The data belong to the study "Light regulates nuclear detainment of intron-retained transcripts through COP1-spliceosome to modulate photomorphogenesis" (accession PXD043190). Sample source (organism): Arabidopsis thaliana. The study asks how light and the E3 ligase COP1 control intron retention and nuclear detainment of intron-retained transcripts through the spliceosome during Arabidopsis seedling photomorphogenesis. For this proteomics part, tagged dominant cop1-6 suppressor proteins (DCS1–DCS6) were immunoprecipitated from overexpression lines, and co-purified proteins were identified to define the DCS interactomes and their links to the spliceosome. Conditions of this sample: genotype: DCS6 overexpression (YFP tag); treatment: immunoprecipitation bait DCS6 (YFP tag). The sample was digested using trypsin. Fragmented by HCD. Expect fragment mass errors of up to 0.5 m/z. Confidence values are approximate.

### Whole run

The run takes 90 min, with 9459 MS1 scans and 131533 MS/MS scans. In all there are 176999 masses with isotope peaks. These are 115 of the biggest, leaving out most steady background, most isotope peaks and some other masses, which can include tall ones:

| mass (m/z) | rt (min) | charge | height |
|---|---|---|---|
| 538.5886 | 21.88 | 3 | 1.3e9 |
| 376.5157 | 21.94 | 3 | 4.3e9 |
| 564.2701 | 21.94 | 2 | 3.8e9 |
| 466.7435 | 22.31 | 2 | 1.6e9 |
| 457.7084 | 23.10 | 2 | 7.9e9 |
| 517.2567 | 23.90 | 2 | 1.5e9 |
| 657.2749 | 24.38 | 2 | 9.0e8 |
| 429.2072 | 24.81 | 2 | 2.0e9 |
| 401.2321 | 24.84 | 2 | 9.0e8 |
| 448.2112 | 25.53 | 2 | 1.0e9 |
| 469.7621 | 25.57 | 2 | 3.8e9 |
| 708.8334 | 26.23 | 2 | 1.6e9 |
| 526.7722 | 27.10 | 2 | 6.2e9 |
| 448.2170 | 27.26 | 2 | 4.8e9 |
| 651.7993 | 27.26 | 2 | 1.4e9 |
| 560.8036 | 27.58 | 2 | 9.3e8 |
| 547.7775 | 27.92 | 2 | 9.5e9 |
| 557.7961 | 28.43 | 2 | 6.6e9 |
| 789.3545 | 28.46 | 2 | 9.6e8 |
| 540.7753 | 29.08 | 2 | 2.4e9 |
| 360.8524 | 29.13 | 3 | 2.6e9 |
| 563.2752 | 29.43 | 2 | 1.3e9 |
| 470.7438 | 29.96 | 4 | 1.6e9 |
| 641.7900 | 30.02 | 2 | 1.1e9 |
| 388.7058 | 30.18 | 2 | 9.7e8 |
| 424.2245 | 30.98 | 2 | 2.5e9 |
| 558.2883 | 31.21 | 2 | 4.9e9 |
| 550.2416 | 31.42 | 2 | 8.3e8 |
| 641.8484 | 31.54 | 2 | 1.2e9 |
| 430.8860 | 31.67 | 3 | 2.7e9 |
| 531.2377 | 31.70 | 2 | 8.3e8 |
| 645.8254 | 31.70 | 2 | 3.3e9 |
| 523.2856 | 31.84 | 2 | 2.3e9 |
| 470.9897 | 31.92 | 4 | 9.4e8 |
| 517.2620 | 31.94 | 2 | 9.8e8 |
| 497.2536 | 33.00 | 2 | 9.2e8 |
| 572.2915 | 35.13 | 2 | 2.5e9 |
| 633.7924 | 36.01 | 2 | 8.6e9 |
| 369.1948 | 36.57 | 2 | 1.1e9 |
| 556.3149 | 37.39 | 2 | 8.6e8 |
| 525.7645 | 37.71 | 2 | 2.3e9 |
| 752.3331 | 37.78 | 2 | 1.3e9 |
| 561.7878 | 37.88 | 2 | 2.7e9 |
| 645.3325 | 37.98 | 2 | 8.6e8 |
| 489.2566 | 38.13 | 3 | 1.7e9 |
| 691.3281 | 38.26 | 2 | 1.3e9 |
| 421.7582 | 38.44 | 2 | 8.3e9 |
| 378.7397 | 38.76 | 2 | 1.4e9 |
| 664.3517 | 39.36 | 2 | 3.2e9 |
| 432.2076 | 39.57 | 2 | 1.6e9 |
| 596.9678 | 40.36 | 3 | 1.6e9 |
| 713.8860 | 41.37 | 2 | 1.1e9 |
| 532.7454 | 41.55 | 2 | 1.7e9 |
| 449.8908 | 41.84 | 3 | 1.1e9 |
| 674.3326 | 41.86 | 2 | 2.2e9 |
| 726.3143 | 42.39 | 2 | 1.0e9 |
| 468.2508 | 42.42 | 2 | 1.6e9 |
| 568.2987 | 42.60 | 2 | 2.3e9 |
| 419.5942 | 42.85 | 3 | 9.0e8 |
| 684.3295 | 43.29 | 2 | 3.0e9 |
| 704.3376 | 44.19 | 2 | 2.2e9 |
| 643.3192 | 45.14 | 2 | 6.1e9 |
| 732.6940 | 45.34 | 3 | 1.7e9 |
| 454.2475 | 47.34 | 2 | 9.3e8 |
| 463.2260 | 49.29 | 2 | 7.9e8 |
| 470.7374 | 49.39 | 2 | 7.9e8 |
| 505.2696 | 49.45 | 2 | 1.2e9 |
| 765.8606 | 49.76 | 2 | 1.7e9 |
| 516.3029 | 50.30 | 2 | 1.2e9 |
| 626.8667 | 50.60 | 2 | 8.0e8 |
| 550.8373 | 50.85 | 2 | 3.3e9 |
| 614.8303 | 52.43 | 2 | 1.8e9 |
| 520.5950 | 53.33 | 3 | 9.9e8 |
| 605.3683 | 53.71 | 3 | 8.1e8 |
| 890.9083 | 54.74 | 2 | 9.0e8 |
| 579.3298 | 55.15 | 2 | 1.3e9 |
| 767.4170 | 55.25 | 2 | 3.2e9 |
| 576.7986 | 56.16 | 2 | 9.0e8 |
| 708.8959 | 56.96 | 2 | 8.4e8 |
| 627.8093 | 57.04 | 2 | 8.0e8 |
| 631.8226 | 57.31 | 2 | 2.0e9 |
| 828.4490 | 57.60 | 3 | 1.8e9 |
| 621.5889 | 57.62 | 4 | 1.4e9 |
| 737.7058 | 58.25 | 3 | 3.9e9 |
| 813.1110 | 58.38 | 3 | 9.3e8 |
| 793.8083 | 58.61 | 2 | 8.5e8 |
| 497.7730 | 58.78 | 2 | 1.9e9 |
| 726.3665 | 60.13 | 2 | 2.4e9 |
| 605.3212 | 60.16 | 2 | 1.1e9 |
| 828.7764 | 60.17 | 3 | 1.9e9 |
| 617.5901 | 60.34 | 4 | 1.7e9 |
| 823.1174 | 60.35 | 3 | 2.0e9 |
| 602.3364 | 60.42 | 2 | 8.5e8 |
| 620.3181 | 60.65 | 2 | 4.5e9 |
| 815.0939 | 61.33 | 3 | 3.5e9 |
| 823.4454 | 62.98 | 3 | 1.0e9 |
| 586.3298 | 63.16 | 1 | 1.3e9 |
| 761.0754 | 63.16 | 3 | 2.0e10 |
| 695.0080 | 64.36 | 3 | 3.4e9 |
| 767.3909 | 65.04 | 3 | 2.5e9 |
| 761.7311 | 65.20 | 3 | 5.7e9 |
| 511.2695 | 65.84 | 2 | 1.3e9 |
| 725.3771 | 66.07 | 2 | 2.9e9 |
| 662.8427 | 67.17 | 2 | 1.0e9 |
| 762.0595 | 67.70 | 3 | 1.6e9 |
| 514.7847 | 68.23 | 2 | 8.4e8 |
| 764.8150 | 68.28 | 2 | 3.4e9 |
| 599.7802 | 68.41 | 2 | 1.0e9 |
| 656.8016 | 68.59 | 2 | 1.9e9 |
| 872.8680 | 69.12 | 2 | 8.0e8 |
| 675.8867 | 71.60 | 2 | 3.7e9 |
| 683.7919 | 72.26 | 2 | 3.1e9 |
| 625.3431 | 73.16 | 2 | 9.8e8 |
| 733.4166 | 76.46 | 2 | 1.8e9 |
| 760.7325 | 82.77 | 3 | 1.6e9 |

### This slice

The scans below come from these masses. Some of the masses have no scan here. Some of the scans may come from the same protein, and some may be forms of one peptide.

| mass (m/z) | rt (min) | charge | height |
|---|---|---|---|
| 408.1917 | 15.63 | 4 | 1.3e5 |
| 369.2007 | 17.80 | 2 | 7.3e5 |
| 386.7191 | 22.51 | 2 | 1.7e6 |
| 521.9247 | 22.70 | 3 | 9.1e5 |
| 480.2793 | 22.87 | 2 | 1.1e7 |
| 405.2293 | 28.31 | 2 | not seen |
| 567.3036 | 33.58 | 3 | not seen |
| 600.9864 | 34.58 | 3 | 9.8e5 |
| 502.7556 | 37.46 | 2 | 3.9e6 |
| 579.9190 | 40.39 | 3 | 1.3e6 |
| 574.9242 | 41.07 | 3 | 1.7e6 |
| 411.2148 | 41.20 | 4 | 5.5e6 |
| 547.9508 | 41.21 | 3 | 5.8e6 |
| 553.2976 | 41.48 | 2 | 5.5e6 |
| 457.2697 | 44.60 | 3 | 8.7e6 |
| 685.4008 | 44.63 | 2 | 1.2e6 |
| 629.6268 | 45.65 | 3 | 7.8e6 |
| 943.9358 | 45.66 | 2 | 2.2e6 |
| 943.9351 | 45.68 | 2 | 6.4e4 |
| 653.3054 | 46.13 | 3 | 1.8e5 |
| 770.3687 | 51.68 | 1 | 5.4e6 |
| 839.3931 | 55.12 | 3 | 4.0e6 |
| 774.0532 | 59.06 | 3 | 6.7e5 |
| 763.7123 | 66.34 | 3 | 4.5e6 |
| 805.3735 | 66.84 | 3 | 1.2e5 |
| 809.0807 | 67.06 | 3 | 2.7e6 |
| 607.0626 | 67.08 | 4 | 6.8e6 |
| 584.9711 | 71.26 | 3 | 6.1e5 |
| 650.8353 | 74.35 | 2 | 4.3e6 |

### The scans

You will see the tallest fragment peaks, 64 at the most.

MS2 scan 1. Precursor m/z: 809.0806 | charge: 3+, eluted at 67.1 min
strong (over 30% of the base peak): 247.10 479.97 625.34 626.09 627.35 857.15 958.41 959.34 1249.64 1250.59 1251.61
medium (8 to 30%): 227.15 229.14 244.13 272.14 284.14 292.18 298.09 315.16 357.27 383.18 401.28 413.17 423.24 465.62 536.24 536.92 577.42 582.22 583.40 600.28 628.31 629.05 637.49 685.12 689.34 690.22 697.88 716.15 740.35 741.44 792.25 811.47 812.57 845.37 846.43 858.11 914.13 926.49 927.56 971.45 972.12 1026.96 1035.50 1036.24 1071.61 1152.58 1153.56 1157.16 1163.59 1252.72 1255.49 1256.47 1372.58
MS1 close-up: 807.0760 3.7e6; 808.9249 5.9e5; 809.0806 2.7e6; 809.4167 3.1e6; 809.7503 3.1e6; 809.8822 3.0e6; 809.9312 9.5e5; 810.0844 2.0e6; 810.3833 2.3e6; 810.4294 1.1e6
Peptide: LGWQDIATYKPPEDALFAHPR (very high)
Source protein: Ribonuclease III domain-containing protein RNC1, chloroplastic (RNC1, Q9SZV0)
Fragment ions:
272.14 y2 +PR
627.35 y5 +FAH
740.35 y6 +L
811.47 y7 +A
926.49 y8 +D
1152.58 y10 +PE
1249.64 y11 +P
625.34 y11++
689.34 y12++ +K
857.15 y15++ +ATY
1035.50 y18++ +QDI
357.27 b3 +LGW
600.28 b5 +QD
637.49 b11++
582.22 b5-H2O
741.44 b13-H2O++
812.57 y7 13C
1250.59 y11 13C

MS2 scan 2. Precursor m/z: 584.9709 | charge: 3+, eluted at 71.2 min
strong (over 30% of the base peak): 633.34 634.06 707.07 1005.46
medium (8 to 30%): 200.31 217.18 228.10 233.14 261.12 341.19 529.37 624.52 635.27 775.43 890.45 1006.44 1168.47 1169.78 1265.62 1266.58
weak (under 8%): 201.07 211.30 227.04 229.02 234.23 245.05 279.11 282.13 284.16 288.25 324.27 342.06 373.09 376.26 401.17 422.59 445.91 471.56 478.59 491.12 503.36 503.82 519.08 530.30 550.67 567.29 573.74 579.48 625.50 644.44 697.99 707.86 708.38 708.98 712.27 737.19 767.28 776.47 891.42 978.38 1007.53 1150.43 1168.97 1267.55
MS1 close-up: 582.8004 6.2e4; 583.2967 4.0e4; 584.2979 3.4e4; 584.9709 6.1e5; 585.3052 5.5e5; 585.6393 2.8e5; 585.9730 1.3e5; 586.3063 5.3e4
Peptide: NLIFPYDDMDKLIR (very high)
Source protein: Ribonuclease III domain-containing protein RNC1, chloroplastic (RNC1, Q9SZV0)
Fragment ions:
288.25 y2 +IR
401.17 y3 +L
529.37 y4 +K
644.44 y5 +D
775.43 y6 +M
890.45 y7 +D
445.91 y7++
1005.46 y8 +D
1168.47 y9 +Y
1265.62 y10 +P
633.34 y10++
707.07 y11++ +F
228.10 b2 +NL
341.19 b3 +I
978.38 b8
624.52 y10-H2O++
567.29 b5-H2O
530.30 y4 13C
776.47 y6 13C
891.42 y7 13C
1006.44 y8 13C
1266.58 y10 13C

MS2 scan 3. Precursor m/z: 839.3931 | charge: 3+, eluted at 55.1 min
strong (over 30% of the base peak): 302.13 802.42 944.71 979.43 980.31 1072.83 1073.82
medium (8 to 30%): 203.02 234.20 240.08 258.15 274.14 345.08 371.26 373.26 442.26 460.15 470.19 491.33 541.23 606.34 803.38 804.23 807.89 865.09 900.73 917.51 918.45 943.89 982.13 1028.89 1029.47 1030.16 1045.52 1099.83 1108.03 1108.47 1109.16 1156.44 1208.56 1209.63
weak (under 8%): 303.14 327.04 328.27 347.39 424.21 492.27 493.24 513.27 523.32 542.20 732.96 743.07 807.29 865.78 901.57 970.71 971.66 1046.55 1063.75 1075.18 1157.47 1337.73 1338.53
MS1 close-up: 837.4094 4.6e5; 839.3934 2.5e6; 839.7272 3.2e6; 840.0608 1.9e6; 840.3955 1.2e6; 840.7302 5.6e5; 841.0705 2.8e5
Peptide: SDVASVASADEFEYKDPVDGSISK (very high)
Source protein: Probable phosphoglucomutase, cytoplasmic 1 (At1g23190, O49299)
Fragment ions:
234.20 y2 +SK
347.39 y3 +I
491.33 y5 +GS
606.34 y6 +D
802.42 y8 +PV
917.51 y9 +D
1045.52 y10 +K
523.32 y10++
1208.56 y11 +Y
1337.73 y12 +E
743.07 y13++ +F
807.89 y14++ +E
865.09 y15++ +D
900.73 y16++ +A
943.89 y17++ +S
979.43 y18++ +A
1029.47 y19++ +V
1072.83 y20++ +S
1108.03 y21++ +A
203.02 b2 +SD
302.13 b3 +V
373.26 b4 +A
460.15 b5 +S
442.26 b5-H2O
541.23 b6-H2O
274.14 a3
492.27 y5 13C
542.20 b6-H2O 13C
803.38 y8 13C
918.45 y9 13C
1046.55 y10 13C

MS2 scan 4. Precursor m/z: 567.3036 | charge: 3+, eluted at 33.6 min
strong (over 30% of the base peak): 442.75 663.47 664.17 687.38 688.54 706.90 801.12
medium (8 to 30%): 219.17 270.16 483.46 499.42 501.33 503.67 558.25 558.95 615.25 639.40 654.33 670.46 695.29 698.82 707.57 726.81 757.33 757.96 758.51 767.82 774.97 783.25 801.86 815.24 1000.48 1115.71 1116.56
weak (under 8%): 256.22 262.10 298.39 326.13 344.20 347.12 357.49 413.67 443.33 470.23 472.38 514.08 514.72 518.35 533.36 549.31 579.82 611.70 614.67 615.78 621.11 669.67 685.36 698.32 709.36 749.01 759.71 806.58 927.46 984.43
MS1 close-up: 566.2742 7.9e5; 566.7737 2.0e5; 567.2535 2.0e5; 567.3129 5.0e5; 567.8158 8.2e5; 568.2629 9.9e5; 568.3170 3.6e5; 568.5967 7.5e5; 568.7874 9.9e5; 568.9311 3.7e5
Peptide: VSTSPIDGQKPGTSGLR (very high)
Source protein: Probable phosphoglucomutase, cytoplasmic 1 (At1g23190, O49299) (or a close relative)
Fragment ions:
533.36 y5
687.38 y7 +PG
344.20 y7++
1000.48 y10 +GQK
558.25 y11++ +D
615.25 y12++ +I
663.47 y13++ +P
442.75 y13+++
801.12 y16++ +STS
443.33 b9++
549.31 y11-H2O++
654.33 y13-H2O++
347.12 a4
270.16 b3-H2O or y2-H2O
706.90 y14++ or b15++
757.33 b8 or y15++
688.54 y7 13C

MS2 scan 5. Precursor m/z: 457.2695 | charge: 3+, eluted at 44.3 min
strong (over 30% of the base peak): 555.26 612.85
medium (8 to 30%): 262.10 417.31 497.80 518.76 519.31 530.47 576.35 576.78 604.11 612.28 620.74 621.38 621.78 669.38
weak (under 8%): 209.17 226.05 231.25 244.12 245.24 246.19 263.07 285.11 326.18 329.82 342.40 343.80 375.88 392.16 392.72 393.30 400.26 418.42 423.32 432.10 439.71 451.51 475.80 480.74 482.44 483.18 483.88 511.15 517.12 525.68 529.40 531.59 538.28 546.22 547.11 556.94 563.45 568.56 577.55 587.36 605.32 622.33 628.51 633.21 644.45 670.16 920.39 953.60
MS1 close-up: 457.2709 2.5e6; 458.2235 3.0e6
Peptide: RFILRPPLDDK (very high)
Source protein: Ribonuclease III domain-containing protein RNC1, chloroplastic (RNC1, Q9SZV0)
Fragment ions:
262.10 y2 +DK
587.36 y5 +PLD
953.60 y8 +LRP
417.31 b3 +RFI
530.47 b4 +L
343.80 b5++ +R
497.80 b8++ +PPL
555.26 b9++ +D
612.28 b10++ +D
418.42 b3 13C
531.59 b4 13C

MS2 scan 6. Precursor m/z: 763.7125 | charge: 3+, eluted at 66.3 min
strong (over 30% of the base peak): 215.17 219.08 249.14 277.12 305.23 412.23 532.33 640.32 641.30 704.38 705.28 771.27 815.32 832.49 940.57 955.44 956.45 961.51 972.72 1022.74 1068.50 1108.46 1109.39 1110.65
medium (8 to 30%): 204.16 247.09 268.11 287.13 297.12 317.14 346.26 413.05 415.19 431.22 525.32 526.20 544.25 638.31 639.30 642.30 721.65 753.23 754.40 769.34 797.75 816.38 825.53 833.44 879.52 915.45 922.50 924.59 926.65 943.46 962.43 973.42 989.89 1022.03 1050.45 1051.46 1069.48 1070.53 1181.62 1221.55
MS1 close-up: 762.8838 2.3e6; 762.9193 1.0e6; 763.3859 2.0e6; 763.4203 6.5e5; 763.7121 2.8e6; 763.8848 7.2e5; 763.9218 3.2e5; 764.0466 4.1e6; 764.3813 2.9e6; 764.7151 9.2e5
Peptide: ALTEEPAGADLIFEQGDNITGK (very high)
Source protein: NAD(P)-binding Rossmann-fold superfamily protein (At4g18810, F4JRN8)
Fragment ions:
204.16 y2 +GK
305.23 y3 +T
532.33 y5 +NI
704.38 y7 +GD
832.49 y8 +Q
961.51 y9 +E
1108.46 y10 +F
1221.55 y11 +I
415.19 b4
544.25 b5 +E
641.30 b6 +P
769.34 b8 +AG
955.44 b10 +AD
1068.50 b11 +L
1181.62 b12 +I
879.52 b17++
287.13 y3-H2O
943.46 y9-H2O
268.11 b3-H2O
642.30 b6 13C
705.28 y7 13C
833.44 y8 13C
956.45 b10 13C
962.43 y9 13C
1069.48 b11 13C
1109.39 y10 13C

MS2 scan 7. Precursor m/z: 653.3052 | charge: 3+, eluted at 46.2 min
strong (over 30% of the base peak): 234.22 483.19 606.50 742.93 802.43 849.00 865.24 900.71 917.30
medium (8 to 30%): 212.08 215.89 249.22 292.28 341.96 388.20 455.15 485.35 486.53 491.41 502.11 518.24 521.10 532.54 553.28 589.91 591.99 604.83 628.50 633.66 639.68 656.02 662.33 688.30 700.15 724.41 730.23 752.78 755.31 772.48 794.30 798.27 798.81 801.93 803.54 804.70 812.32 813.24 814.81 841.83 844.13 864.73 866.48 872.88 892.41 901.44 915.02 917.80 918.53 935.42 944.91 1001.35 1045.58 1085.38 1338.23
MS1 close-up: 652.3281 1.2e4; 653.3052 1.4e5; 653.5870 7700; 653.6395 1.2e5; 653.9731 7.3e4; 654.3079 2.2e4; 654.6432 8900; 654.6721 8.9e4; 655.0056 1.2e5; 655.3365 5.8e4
Against scan 3, the neutral mass is about 558.26 Da lighter. The peaks in common include scan 3's y5, y6, y8, y9, y10, y13++, y15++ and y16++.
Peptide: ASADEFEYKDPVDGSISK (very high)
Source protein: Probable phosphoglucomutase, cytoplasmic 1 (At1g23190, O49299)
Fragment ions:
234.22 y2 +SK
491.41 y5 +GSI
606.50 y6 +D
802.43 y8 +PV
917.30 y9 +D
1045.58 y10 +K
604.83 y11++ +Y
742.93 y13++ +FE
865.24 y15++ +DE
900.71 y16++ +A
212.08 b3-H2O
803.54 y8 13C

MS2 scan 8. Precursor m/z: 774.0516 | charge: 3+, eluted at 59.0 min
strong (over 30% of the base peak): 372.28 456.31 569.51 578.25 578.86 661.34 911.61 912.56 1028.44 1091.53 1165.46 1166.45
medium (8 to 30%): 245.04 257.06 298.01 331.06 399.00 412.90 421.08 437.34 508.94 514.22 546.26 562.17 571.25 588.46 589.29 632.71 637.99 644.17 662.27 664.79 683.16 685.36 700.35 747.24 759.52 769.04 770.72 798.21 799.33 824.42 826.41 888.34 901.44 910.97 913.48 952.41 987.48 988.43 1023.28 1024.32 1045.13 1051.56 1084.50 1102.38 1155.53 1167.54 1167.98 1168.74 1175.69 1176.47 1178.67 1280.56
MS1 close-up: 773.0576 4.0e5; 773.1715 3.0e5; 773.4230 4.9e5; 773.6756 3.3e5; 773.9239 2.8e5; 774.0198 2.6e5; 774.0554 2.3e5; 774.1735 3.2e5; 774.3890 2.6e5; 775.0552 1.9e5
Peptide: RIDEM[Oxidation]YQVNPM[Oxidation]LDNLPAIR (very high)
Source protein: Transmembrane 9 superfamily member 11 (TMN11, Q9FYQ8)
Fragment ions:
456.31 y4
569.51 y5 +L
911.61 y8 +LDN
1155.53 y10 +PM[Oxidation]
578.25 y10++
685.36 y12++ +VN
514.22 b4
661.34 b5 +M[Oxidation]
824.42 b6 +Y
412.90 b6++
952.41 b7 +Q
1051.56 b8 +V
1165.46 b9 +N
662.27 b5 13C
912.56 y8 13C

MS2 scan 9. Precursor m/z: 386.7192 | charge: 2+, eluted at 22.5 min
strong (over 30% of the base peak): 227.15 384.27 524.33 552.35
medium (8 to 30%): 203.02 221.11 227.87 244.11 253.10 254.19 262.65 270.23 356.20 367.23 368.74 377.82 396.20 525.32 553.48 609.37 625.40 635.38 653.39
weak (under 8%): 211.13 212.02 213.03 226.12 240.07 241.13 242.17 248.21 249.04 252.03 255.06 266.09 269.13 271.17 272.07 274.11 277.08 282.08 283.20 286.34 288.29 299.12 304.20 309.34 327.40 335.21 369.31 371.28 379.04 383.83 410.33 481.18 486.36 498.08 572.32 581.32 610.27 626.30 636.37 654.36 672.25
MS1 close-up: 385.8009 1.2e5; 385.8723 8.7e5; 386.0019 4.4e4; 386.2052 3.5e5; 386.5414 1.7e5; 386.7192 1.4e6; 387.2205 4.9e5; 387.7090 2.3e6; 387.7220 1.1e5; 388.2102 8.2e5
Peptide: LRNPATT (high)
Source protein: Ribonuclease III domain-containing protein RNC1, chloroplastic (RNC1, Q9SZV0)
Fragment ions:
221.11 y2 +TT
270.23 b2 +LR
384.27 b3 +N
552.35 b5 +PA
653.39 b6 +T
371.28 y4-H2O
253.10 b2-NH3
367.23 b3-NH3
635.38 b6-H2O
356.20 a3
524.33 a5
625.40 a6
377.82 precursor-H2O++
553.48 b5 13C
654.36 b6 13C

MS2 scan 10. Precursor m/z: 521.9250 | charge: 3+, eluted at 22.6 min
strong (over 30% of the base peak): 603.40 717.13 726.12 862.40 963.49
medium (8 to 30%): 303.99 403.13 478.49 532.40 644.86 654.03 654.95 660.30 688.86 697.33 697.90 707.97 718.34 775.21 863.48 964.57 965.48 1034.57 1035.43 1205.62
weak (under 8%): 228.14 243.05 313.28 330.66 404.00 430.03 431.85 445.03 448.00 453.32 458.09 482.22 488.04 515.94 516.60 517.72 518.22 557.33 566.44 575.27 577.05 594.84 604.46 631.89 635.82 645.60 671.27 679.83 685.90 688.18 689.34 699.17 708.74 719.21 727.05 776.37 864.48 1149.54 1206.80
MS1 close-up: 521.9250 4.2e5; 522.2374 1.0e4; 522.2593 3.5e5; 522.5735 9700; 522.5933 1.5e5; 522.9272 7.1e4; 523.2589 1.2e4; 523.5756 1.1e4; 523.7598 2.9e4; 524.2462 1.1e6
Peptide: LGSTGNATSDKEVER (very high)
Source protein: Probable choline kinase 1 (CK1, Q9M9H6)
Fragment ions:
303.99 y2 +ER
403.13 y3 +V
532.40 y4 +E
660.30 y5 +K
330.66 y5++
775.21 y6 +D
862.40 y7 +S
431.85 y7++
963.49 y8 +T
482.22 y8++
1034.57 y9 +A
1205.62 y11 +GN
603.40 y11++
654.03 y12++ +T
697.33 y13++ +S
726.12 y14++ +G
644.86 y12-H2O++
776.37 y6 13C
863.48 y7 13C
964.57 y8 13C
1206.80 y11 13C

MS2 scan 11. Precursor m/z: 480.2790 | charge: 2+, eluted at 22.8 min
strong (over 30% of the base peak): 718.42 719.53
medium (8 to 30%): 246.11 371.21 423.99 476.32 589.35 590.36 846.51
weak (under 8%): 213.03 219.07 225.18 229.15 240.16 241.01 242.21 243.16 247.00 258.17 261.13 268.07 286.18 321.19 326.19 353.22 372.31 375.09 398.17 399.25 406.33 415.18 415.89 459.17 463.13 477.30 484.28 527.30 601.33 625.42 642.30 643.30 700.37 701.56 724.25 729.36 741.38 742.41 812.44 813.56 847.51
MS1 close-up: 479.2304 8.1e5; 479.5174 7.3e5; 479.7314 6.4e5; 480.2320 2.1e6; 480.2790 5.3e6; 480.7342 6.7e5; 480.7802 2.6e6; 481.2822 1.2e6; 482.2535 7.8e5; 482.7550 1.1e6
Peptide: IKEITEAR (very high)
Source protein: Ribonuclease III domain-containing protein RNC1, chloroplastic (RNC1, Q9SZV0)
Fragment ions:
246.11 y2 +AR
375.09 y3 +E
476.32 y4 +T
589.35 y5 +I
718.42 y6 +E
846.51 y7 +K
423.99 y7++
242.21 b2 +IK
371.21 b3 +E
229.15 y2-NH3
700.37 y6-H2O
225.18 b2-NH3
372.31 b3 13C
477.30 y4 13C
590.36 y5 13C
719.53 y6 13C
847.51 y7 13C

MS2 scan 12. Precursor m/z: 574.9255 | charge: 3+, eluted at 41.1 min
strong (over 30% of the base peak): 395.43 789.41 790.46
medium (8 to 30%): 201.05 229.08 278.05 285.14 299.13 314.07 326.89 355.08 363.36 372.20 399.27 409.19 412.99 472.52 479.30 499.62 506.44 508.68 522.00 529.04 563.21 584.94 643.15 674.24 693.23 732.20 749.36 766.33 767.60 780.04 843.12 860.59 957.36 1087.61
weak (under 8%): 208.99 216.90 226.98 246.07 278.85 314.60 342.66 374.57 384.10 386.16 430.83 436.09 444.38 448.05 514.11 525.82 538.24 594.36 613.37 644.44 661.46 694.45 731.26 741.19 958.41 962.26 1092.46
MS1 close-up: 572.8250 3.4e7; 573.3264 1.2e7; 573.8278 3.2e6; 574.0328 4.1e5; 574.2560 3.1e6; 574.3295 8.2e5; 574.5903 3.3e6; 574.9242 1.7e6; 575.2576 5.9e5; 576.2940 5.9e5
Peptide: YNMENGGPAPESITDK (very high)
Source protein: Probable phosphoglucomutase, cytoplasmic 1 (At1g23190, O49299) (or a close relative)
Fragment ions:
363.36 y3 +TDK
563.21 y5 +SI
789.41 y7 +PE
395.43 y7++
860.59 y8 +A
430.83 y8++
957.36 y9 +P
479.30 y9++
278.05 b2 +YN
409.19 b3 +M
538.24 b4 +E
766.33 b7 +NGG
731.26 b14++
749.36 b7-NH3
790.46 y7 13C
958.41 y9 13C

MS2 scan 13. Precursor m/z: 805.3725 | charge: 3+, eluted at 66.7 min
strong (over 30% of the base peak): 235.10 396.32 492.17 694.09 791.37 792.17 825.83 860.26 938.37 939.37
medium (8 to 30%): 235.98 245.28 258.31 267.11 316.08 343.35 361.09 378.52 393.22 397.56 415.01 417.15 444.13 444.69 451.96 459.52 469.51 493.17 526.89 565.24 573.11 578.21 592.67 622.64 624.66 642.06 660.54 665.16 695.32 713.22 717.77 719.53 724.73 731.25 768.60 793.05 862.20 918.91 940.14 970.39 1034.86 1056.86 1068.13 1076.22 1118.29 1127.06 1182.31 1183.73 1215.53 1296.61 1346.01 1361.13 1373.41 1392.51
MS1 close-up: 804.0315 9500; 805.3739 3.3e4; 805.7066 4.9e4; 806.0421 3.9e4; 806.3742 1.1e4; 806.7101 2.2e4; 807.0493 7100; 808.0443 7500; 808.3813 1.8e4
Peptide: YVDEAWPEKNPFFPSDPYGR (very high)
Source protein: Glutathione S-transferase U20 (GSTU20, Q8L7C9)
Fragment ions:
492.17 y4
694.09 y6 +SD
791.37 y7 +P
396.32 y7++
938.37 y8 +F
1182.31 y10 +PF
1296.61 y11 +N
713.22 y12++ +K
825.83 y14++ +PE
918.91 y15++ +W
578.21 b5
1118.29 b9
665.16 b11++ +NP
235.10 a2
493.17 y4 13C

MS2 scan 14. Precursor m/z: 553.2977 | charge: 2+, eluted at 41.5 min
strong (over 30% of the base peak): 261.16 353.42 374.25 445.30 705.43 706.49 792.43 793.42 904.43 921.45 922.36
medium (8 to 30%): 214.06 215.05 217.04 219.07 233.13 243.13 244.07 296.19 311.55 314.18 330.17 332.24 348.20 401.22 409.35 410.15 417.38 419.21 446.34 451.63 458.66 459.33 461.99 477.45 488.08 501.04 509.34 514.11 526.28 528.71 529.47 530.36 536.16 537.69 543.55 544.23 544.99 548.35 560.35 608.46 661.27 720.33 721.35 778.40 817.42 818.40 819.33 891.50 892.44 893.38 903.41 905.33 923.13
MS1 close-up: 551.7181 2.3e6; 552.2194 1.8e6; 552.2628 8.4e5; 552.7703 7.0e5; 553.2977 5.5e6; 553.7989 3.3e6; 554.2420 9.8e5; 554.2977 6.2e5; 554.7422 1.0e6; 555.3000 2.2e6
Peptide: ALESPYALNK (very high)
Source protein: NAD(P)-binding Rossmann-fold superfamily protein (At4g18810, F4JRN8)
Fragment ions:
261.16 y2 +NK
374.25 y3 +L
445.30 y4 +A
608.46 y5 +Y
705.43 y6 +P
353.42 y6++
792.43 y7 +S
921.45 y8 +E
314.18 b3 +ALE
401.22 b4 +S
661.27 b6 +PY
243.13 y2-H2O
904.43 y8-NH3
296.19 b3-H2O
544.23 precursor-H2O++
446.34 y4 13C
706.49 y6 13C
793.42 y7 13C
905.33 y8-NH3 13C
922.36 y8 13C

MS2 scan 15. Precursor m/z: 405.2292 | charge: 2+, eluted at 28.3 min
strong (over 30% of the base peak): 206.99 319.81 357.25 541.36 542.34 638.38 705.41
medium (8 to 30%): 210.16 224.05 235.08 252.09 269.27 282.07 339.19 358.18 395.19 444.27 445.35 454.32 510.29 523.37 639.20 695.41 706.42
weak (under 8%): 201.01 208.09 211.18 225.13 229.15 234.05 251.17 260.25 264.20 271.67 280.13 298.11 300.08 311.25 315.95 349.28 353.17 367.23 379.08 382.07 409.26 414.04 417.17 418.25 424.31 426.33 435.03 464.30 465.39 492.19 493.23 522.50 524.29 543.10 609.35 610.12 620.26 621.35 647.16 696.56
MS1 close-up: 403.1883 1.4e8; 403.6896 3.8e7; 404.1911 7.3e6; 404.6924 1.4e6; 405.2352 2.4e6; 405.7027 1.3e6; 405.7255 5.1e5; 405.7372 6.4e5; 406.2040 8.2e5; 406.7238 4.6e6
Peptide: NGPPSPLK (very high)
Source protein: NAD(P)-binding Rossmann-fold superfamily protein (At4g18810, F4JRN8)
Fragment ions:
260.25 y2 +LK
357.25 y3 +P
444.27 y4 +S
541.36 y5 +P
638.38 y6 +P
319.81 y6++
695.41 y7 +G
339.19 y3-H2O
426.33 y4-H2O
523.37 y5-H2O
251.17 b3-H2O
252.09 b3-NH3
358.18 y3 13C
542.34 y5 13C
639.20 y6 13C
696.56 y7 13C

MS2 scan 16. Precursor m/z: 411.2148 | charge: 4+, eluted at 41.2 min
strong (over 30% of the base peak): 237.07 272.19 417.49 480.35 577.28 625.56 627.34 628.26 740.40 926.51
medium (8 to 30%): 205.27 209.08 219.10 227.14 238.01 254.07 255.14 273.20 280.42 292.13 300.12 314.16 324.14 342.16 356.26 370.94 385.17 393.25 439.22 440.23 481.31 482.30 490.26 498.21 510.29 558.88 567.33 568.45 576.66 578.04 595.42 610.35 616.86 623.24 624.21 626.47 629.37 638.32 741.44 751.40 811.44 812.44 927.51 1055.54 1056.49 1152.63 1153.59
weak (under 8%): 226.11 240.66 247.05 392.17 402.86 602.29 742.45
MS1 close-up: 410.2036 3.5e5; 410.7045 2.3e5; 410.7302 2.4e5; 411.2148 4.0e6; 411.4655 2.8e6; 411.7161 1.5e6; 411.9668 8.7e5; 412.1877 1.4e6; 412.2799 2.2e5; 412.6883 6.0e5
Relative to scan 1, the neutral mass is about 783.39 Da lighter. Shared peaks include scan 1's y2, y5, y6, y7, y8, y10 and y11++.
Peptide: TYKPPEDALFAHPR (very high)
Source protein: Ribonuclease III domain-containing protein RNC1, chloroplastic (RNC1, Q9SZV0)
Fragment ions:
272.19 y2 +PR
205.27 y3++ +H
480.35 y4 +A
240.66 y4++
627.34 y5 +F
314.16 y5++
740.40 y6 +L
370.94 y6++
811.44 y7 +A
926.51 y8 +D
1055.54 y9 +E
1152.63 y10 +P
577.28 y10++
385.17 y10+++
625.56 y11++ +P
417.49 y11+++
393.25 b3 +TYK
490.26 b4 +P
255.14 y2-NH3
392.17 y3-NH3
610.35 y5-NH3
247.05 b2-H2O
237.07 a2
481.31 y4 13C
628.26 y5 13C
741.44 y6 13C
812.44 y7 13C
927.51 y8 13C
1056.49 y9 13C

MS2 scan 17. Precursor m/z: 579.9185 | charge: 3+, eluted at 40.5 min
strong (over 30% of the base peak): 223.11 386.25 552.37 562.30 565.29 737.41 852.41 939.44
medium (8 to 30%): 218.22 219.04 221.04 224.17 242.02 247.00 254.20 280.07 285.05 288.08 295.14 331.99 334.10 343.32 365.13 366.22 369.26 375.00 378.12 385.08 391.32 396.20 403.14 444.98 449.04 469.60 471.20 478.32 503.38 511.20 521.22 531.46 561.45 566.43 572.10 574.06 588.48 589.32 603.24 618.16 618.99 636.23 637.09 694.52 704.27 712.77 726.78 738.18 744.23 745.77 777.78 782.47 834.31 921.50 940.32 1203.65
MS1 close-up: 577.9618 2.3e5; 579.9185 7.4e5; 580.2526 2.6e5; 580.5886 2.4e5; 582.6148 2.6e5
Peptide: SYM[Oxidation]HTYSDGDSIFAK (very high)
Source protein: Transmembrane 9 superfamily member 12 (TMN12, F4JRE0)
Fragment ions:
218.22 y2 +AK
365.13 y3 +F
478.32 y4 +I
565.29 y5 +S
737.41 y7 +GD
369.26 y7++
852.41 y8 +D
939.44 y9 +S
1203.65 y11 +TY
636.23 b5
223.11 a2
574.06 precursor-H2O+++
566.43 y5 13C
637.09 b5 13C
940.32 y9 13C

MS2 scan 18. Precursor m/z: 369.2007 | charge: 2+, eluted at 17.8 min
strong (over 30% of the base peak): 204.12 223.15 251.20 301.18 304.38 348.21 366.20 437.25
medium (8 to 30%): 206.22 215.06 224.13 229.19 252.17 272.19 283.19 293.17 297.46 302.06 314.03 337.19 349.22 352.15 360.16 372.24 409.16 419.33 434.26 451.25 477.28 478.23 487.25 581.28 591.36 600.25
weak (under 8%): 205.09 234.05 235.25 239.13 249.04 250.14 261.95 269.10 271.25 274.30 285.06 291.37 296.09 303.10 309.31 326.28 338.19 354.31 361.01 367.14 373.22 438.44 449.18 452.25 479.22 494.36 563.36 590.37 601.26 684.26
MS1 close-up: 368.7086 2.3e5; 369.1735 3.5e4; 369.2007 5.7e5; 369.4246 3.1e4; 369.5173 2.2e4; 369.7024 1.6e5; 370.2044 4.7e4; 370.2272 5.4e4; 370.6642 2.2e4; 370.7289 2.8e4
Peptide: HLDAPGK (very high)
Source protein: Ribonuclease III domain-containing protein RNC1, chloroplastic (RNC1, Q9SZV0)
Fragment ions:
204.12 y2 +GK
301.18 y3 +P
372.24 y4 +A
487.25 y5 +D
600.25 y6 +L
251.20 b2 +HL
366.20 b3 +D
437.25 b4 +A
591.36 b6 +PG
283.19 y3-H2O
348.21 b3-H2O
223.15 a2
360.16 precursor-H2O++
367.14 b3 13C
373.22 y4 13C
438.44 b4 13C
601.26 y6 13C

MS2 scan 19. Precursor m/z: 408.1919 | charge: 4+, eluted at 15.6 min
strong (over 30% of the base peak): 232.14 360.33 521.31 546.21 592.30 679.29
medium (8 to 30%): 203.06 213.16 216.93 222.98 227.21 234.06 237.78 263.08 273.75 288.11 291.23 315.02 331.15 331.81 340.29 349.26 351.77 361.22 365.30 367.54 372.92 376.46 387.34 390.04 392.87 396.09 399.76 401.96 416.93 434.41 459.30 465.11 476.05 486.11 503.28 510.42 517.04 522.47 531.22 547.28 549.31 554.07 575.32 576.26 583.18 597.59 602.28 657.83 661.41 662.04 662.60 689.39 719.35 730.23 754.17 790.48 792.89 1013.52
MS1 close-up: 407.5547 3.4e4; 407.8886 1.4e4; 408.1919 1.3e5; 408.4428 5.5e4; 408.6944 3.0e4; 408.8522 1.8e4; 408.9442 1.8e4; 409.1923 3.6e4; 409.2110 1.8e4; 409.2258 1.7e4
Peptide: no reliable match

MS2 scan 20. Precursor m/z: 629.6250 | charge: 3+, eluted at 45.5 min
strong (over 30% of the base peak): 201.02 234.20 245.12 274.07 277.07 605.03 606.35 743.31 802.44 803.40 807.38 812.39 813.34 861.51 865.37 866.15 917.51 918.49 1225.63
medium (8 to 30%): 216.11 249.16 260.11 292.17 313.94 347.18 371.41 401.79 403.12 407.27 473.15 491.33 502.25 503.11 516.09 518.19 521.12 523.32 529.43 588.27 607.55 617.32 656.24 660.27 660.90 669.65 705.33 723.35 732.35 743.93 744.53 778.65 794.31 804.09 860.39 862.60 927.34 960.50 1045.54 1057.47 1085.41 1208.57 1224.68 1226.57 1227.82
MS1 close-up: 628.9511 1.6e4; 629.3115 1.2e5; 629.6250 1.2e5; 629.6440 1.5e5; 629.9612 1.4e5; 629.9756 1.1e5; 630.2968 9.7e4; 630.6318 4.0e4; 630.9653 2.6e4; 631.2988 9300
Compared with scan 7, this peptide measures about 71.04 Da lighter. Shared peaks include scan 7's y5, y6, y8, y9, y10, y11++, y13++ and y15++.
Peptide: SADEFEYKDPVDGSISK (very high)
Source protein: Probable phosphoglucomutase, cytoplasmic 1 (At1g23190, O49299)
Fragment ions:
234.20 y2 +SK
347.18 y3 +I
491.33 y5 +GS
606.35 y6 +D
705.33 y7 +V
802.44 y8 +P
401.79 y8++
917.51 y9 +D
1045.54 y10 +K
523.32 y10++
1208.57 y11 +Y
605.03 y11++
669.65 y12++ +E
743.31 y13++ +F
807.38 y14++ +E
865.37 y15++ +D
274.07 b3 +SAD
403.12 b4 +E
1085.41 b9
607.55 y6 13C
803.40 y8 13C

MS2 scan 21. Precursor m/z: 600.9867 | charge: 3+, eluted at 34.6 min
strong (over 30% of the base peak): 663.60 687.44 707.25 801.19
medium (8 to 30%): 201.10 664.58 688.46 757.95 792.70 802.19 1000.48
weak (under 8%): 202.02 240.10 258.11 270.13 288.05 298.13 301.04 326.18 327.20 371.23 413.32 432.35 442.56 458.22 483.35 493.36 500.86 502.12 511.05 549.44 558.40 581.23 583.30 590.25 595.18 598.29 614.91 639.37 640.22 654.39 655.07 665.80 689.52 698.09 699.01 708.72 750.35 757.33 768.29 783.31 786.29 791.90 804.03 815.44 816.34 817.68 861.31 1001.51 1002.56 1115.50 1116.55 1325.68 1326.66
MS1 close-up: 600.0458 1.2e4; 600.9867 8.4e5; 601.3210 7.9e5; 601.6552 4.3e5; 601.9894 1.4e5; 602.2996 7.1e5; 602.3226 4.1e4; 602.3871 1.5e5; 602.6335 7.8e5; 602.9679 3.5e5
Against scan 4, the neutral mass is about 101.05 Da heavier. The peaks in common include that scan's y7, y10, y12++, y13++ and y16++.
Peptide: TVSTSPIDGQKPGTSGLR (very high)
Source protein: Probable phosphoglucomutase, cytoplasmic 1 (At1g23190, O49299)
Fragment ions:
590.25 y6
687.44 y7 +P
815.44 y8 +K
1000.48 y10 +GQ
500.86 y10++
1115.50 y11 +D
614.91 y12++ +I
1325.68 y13 +P
663.60 y13++
707.25 y14++ +S
801.19 y16++ +ST
201.10 b2 +TV
654.39 y13-H2O++
791.90 y16-H2O++
792.70 y16-NH3++
783.31 b8-H2O
688.46 y7 13C
816.34 y8 13C
1001.51 y10 13C
1116.55 y11 13C
1326.66 y13 13C

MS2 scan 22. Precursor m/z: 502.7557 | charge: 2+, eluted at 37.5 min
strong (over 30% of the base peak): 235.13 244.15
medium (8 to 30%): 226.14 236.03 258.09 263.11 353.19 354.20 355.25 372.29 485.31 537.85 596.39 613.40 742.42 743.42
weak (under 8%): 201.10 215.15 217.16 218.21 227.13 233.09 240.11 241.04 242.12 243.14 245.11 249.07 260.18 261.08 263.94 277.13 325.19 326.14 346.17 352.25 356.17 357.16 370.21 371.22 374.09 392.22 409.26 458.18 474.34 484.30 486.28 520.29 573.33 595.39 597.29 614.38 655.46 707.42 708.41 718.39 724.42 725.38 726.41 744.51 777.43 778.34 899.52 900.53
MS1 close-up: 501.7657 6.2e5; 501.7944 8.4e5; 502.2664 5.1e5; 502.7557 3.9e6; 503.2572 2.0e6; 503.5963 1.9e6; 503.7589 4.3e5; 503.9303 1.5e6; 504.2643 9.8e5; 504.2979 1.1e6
Peptide: DFEQIQPK (very high)
Source protein: Ribonuclease III domain-containing protein RNC1, chloroplastic (RNC1, Q9SZV0)
Fragment ions:
244.15 y2 +PK
372.29 y3 +Q
485.31 y4 +I
613.40 y5 +Q
742.42 y6 +E
263.11 b2 +DF
392.22 b3 +E
520.29 b4 +Q
226.14 y2-H2O
354.20 y3-H2O
355.25 y3-NH3
595.39 y5-H2O
596.39 y5-NH3
724.42 y6-H2O
374.09 b3-H2O
235.13 a2
356.17 y3-NH3 13C
486.28 y4 13C
597.29 y5-NH3 13C

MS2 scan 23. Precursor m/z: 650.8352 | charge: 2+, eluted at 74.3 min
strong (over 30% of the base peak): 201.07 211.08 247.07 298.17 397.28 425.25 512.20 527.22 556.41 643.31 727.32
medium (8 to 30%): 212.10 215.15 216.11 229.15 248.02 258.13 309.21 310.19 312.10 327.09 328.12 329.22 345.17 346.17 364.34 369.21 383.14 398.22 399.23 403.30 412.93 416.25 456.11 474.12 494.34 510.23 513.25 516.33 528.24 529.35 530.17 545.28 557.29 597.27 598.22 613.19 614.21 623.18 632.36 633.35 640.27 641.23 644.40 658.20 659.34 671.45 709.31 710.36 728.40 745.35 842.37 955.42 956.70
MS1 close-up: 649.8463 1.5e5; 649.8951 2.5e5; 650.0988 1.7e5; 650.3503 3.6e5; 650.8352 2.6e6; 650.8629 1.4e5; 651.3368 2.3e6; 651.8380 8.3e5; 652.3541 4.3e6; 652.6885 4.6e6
Peptide: ESQEALSPLVDL (very high)
Source protein: Probable phosphoglucomutase, cytoplasmic 1 (At1g23190, O49299)
Fragment ions:
247.07 y2 +DL
346.17 y3 +V
556.41 y5 +PL
643.31 y6 +S
345.17 b3 +ESQ
474.12 b4 +E
545.28 b5 +A
658.20 b6 +L
745.35 b7 +S
842.37 b8 +P
955.42 b9 +L
229.15 y2-H2O
327.09 b3-H2O
456.11 b4-H2O
527.22 b5-H2O
640.27 b6-H2O
727.32 b7-H2O
557.29 y5 13C
644.40 y6 13C

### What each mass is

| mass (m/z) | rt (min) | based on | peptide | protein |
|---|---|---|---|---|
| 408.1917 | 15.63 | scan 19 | unknown | - |
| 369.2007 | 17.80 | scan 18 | HLDAPGK | RNC1 |
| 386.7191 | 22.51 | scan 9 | LRNPATT | RNC1 |
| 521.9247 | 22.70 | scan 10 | LGSTGNATSDKEVER | CK1 |
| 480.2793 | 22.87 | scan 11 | IKEITEAR | RNC1 |
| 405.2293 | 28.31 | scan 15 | NGPPSPLK | NAD(P)-binding Rossmann-fold superfamily protein (F4JRN8) |
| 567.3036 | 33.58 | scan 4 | VSTSPIDGQKPGTSGLR | At1g23190 (or a close relative) |
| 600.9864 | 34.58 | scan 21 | TVSTSPIDGQKPGTSGLR | At1g23190 |
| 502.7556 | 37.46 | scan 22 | DFEQIQPK | RNC1 |
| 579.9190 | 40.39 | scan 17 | SYM[Oxidation]HTYSDGDSIFAK | TMN12 |
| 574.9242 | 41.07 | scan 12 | YNMENGGPAPESITDK | At1g23190 (or a close relative) |
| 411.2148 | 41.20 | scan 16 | TYKPPEDALFAHPR | RNC1 |
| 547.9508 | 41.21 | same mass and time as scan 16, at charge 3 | TYKPPEDALFAHPR | RNC1 |
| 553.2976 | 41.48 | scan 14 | ALESPYALNK | NAD(P)-binding Rossmann-fold superfamily protein (F4JRN8) |
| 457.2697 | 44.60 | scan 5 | RFILRPPLDDK | RNC1 |
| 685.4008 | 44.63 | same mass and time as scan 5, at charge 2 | RFILRPPLDDK | RNC1 |
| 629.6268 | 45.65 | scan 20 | SADEFEYKDPVDGSISK | At1g23190 |
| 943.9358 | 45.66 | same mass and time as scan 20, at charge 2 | SADEFEYKDPVDGSISK | At1g23190 |
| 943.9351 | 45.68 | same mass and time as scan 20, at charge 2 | SADEFEYKDPVDGSISK | At1g23190 |
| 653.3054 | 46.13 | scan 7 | ASADEFEYKDPVDGSISK | At1g23190 |
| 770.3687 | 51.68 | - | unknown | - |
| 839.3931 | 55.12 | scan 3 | SDVASVASADEFEYKDPVDGSISK | At1g23190 |
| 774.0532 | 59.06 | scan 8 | RIDEM[Oxidation]YQVNPM[Oxidation]LDNLPAIR | TMN11 |
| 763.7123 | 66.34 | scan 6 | ALTEEPAGADLIFEQGDNITGK | NAD(P)-binding Rossmann-fold superfamily protein (F4JRN8) |
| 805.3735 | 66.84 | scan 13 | YVDEAWPEKNPFFPSDPYGR | GSTU20 |
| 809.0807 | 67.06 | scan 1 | LGWQDIATYKPPEDALFAHPR | RNC1 |
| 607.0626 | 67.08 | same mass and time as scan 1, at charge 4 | LGWQDIATYKPPEDALFAHPR | RNC1 |
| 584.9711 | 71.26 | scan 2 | NLIFPYDDMDKLIR | RNC1 |
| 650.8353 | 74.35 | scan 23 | ESQEALSPLVDL | At1g23190 |

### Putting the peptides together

- Scans 1, 2, 5, 9, 11, 16, 18 and 22: 8 peptides of Ribonuclease III domain-containing protein RNC1, chloroplastic (RNC1, Q9SZV0). These scans cover residues 90-100, 247-260, 327-347, 387-394, 444-450, 494-500 and 528-535 of its 537 residues.
- Scans 3, 4, 7, 12, 20, 21 and 23: 7 peptides of Probable phosphoglucomutase, cytoplasmic 1 (At1g23190, O49299). These scans cover residues 7-24, 137-152, 484-507 and 552-563 of its 583 residues. 2 of the peptides could also come from a close relative.
- Scans 6, 14 and 15: 3 peptides of NAD(P)-binding Rossmann-fold superfamily protein (At4g18810, F4JRN8). These scans cover residues 91-98, 502-523 and 536-545 of its 627 residues.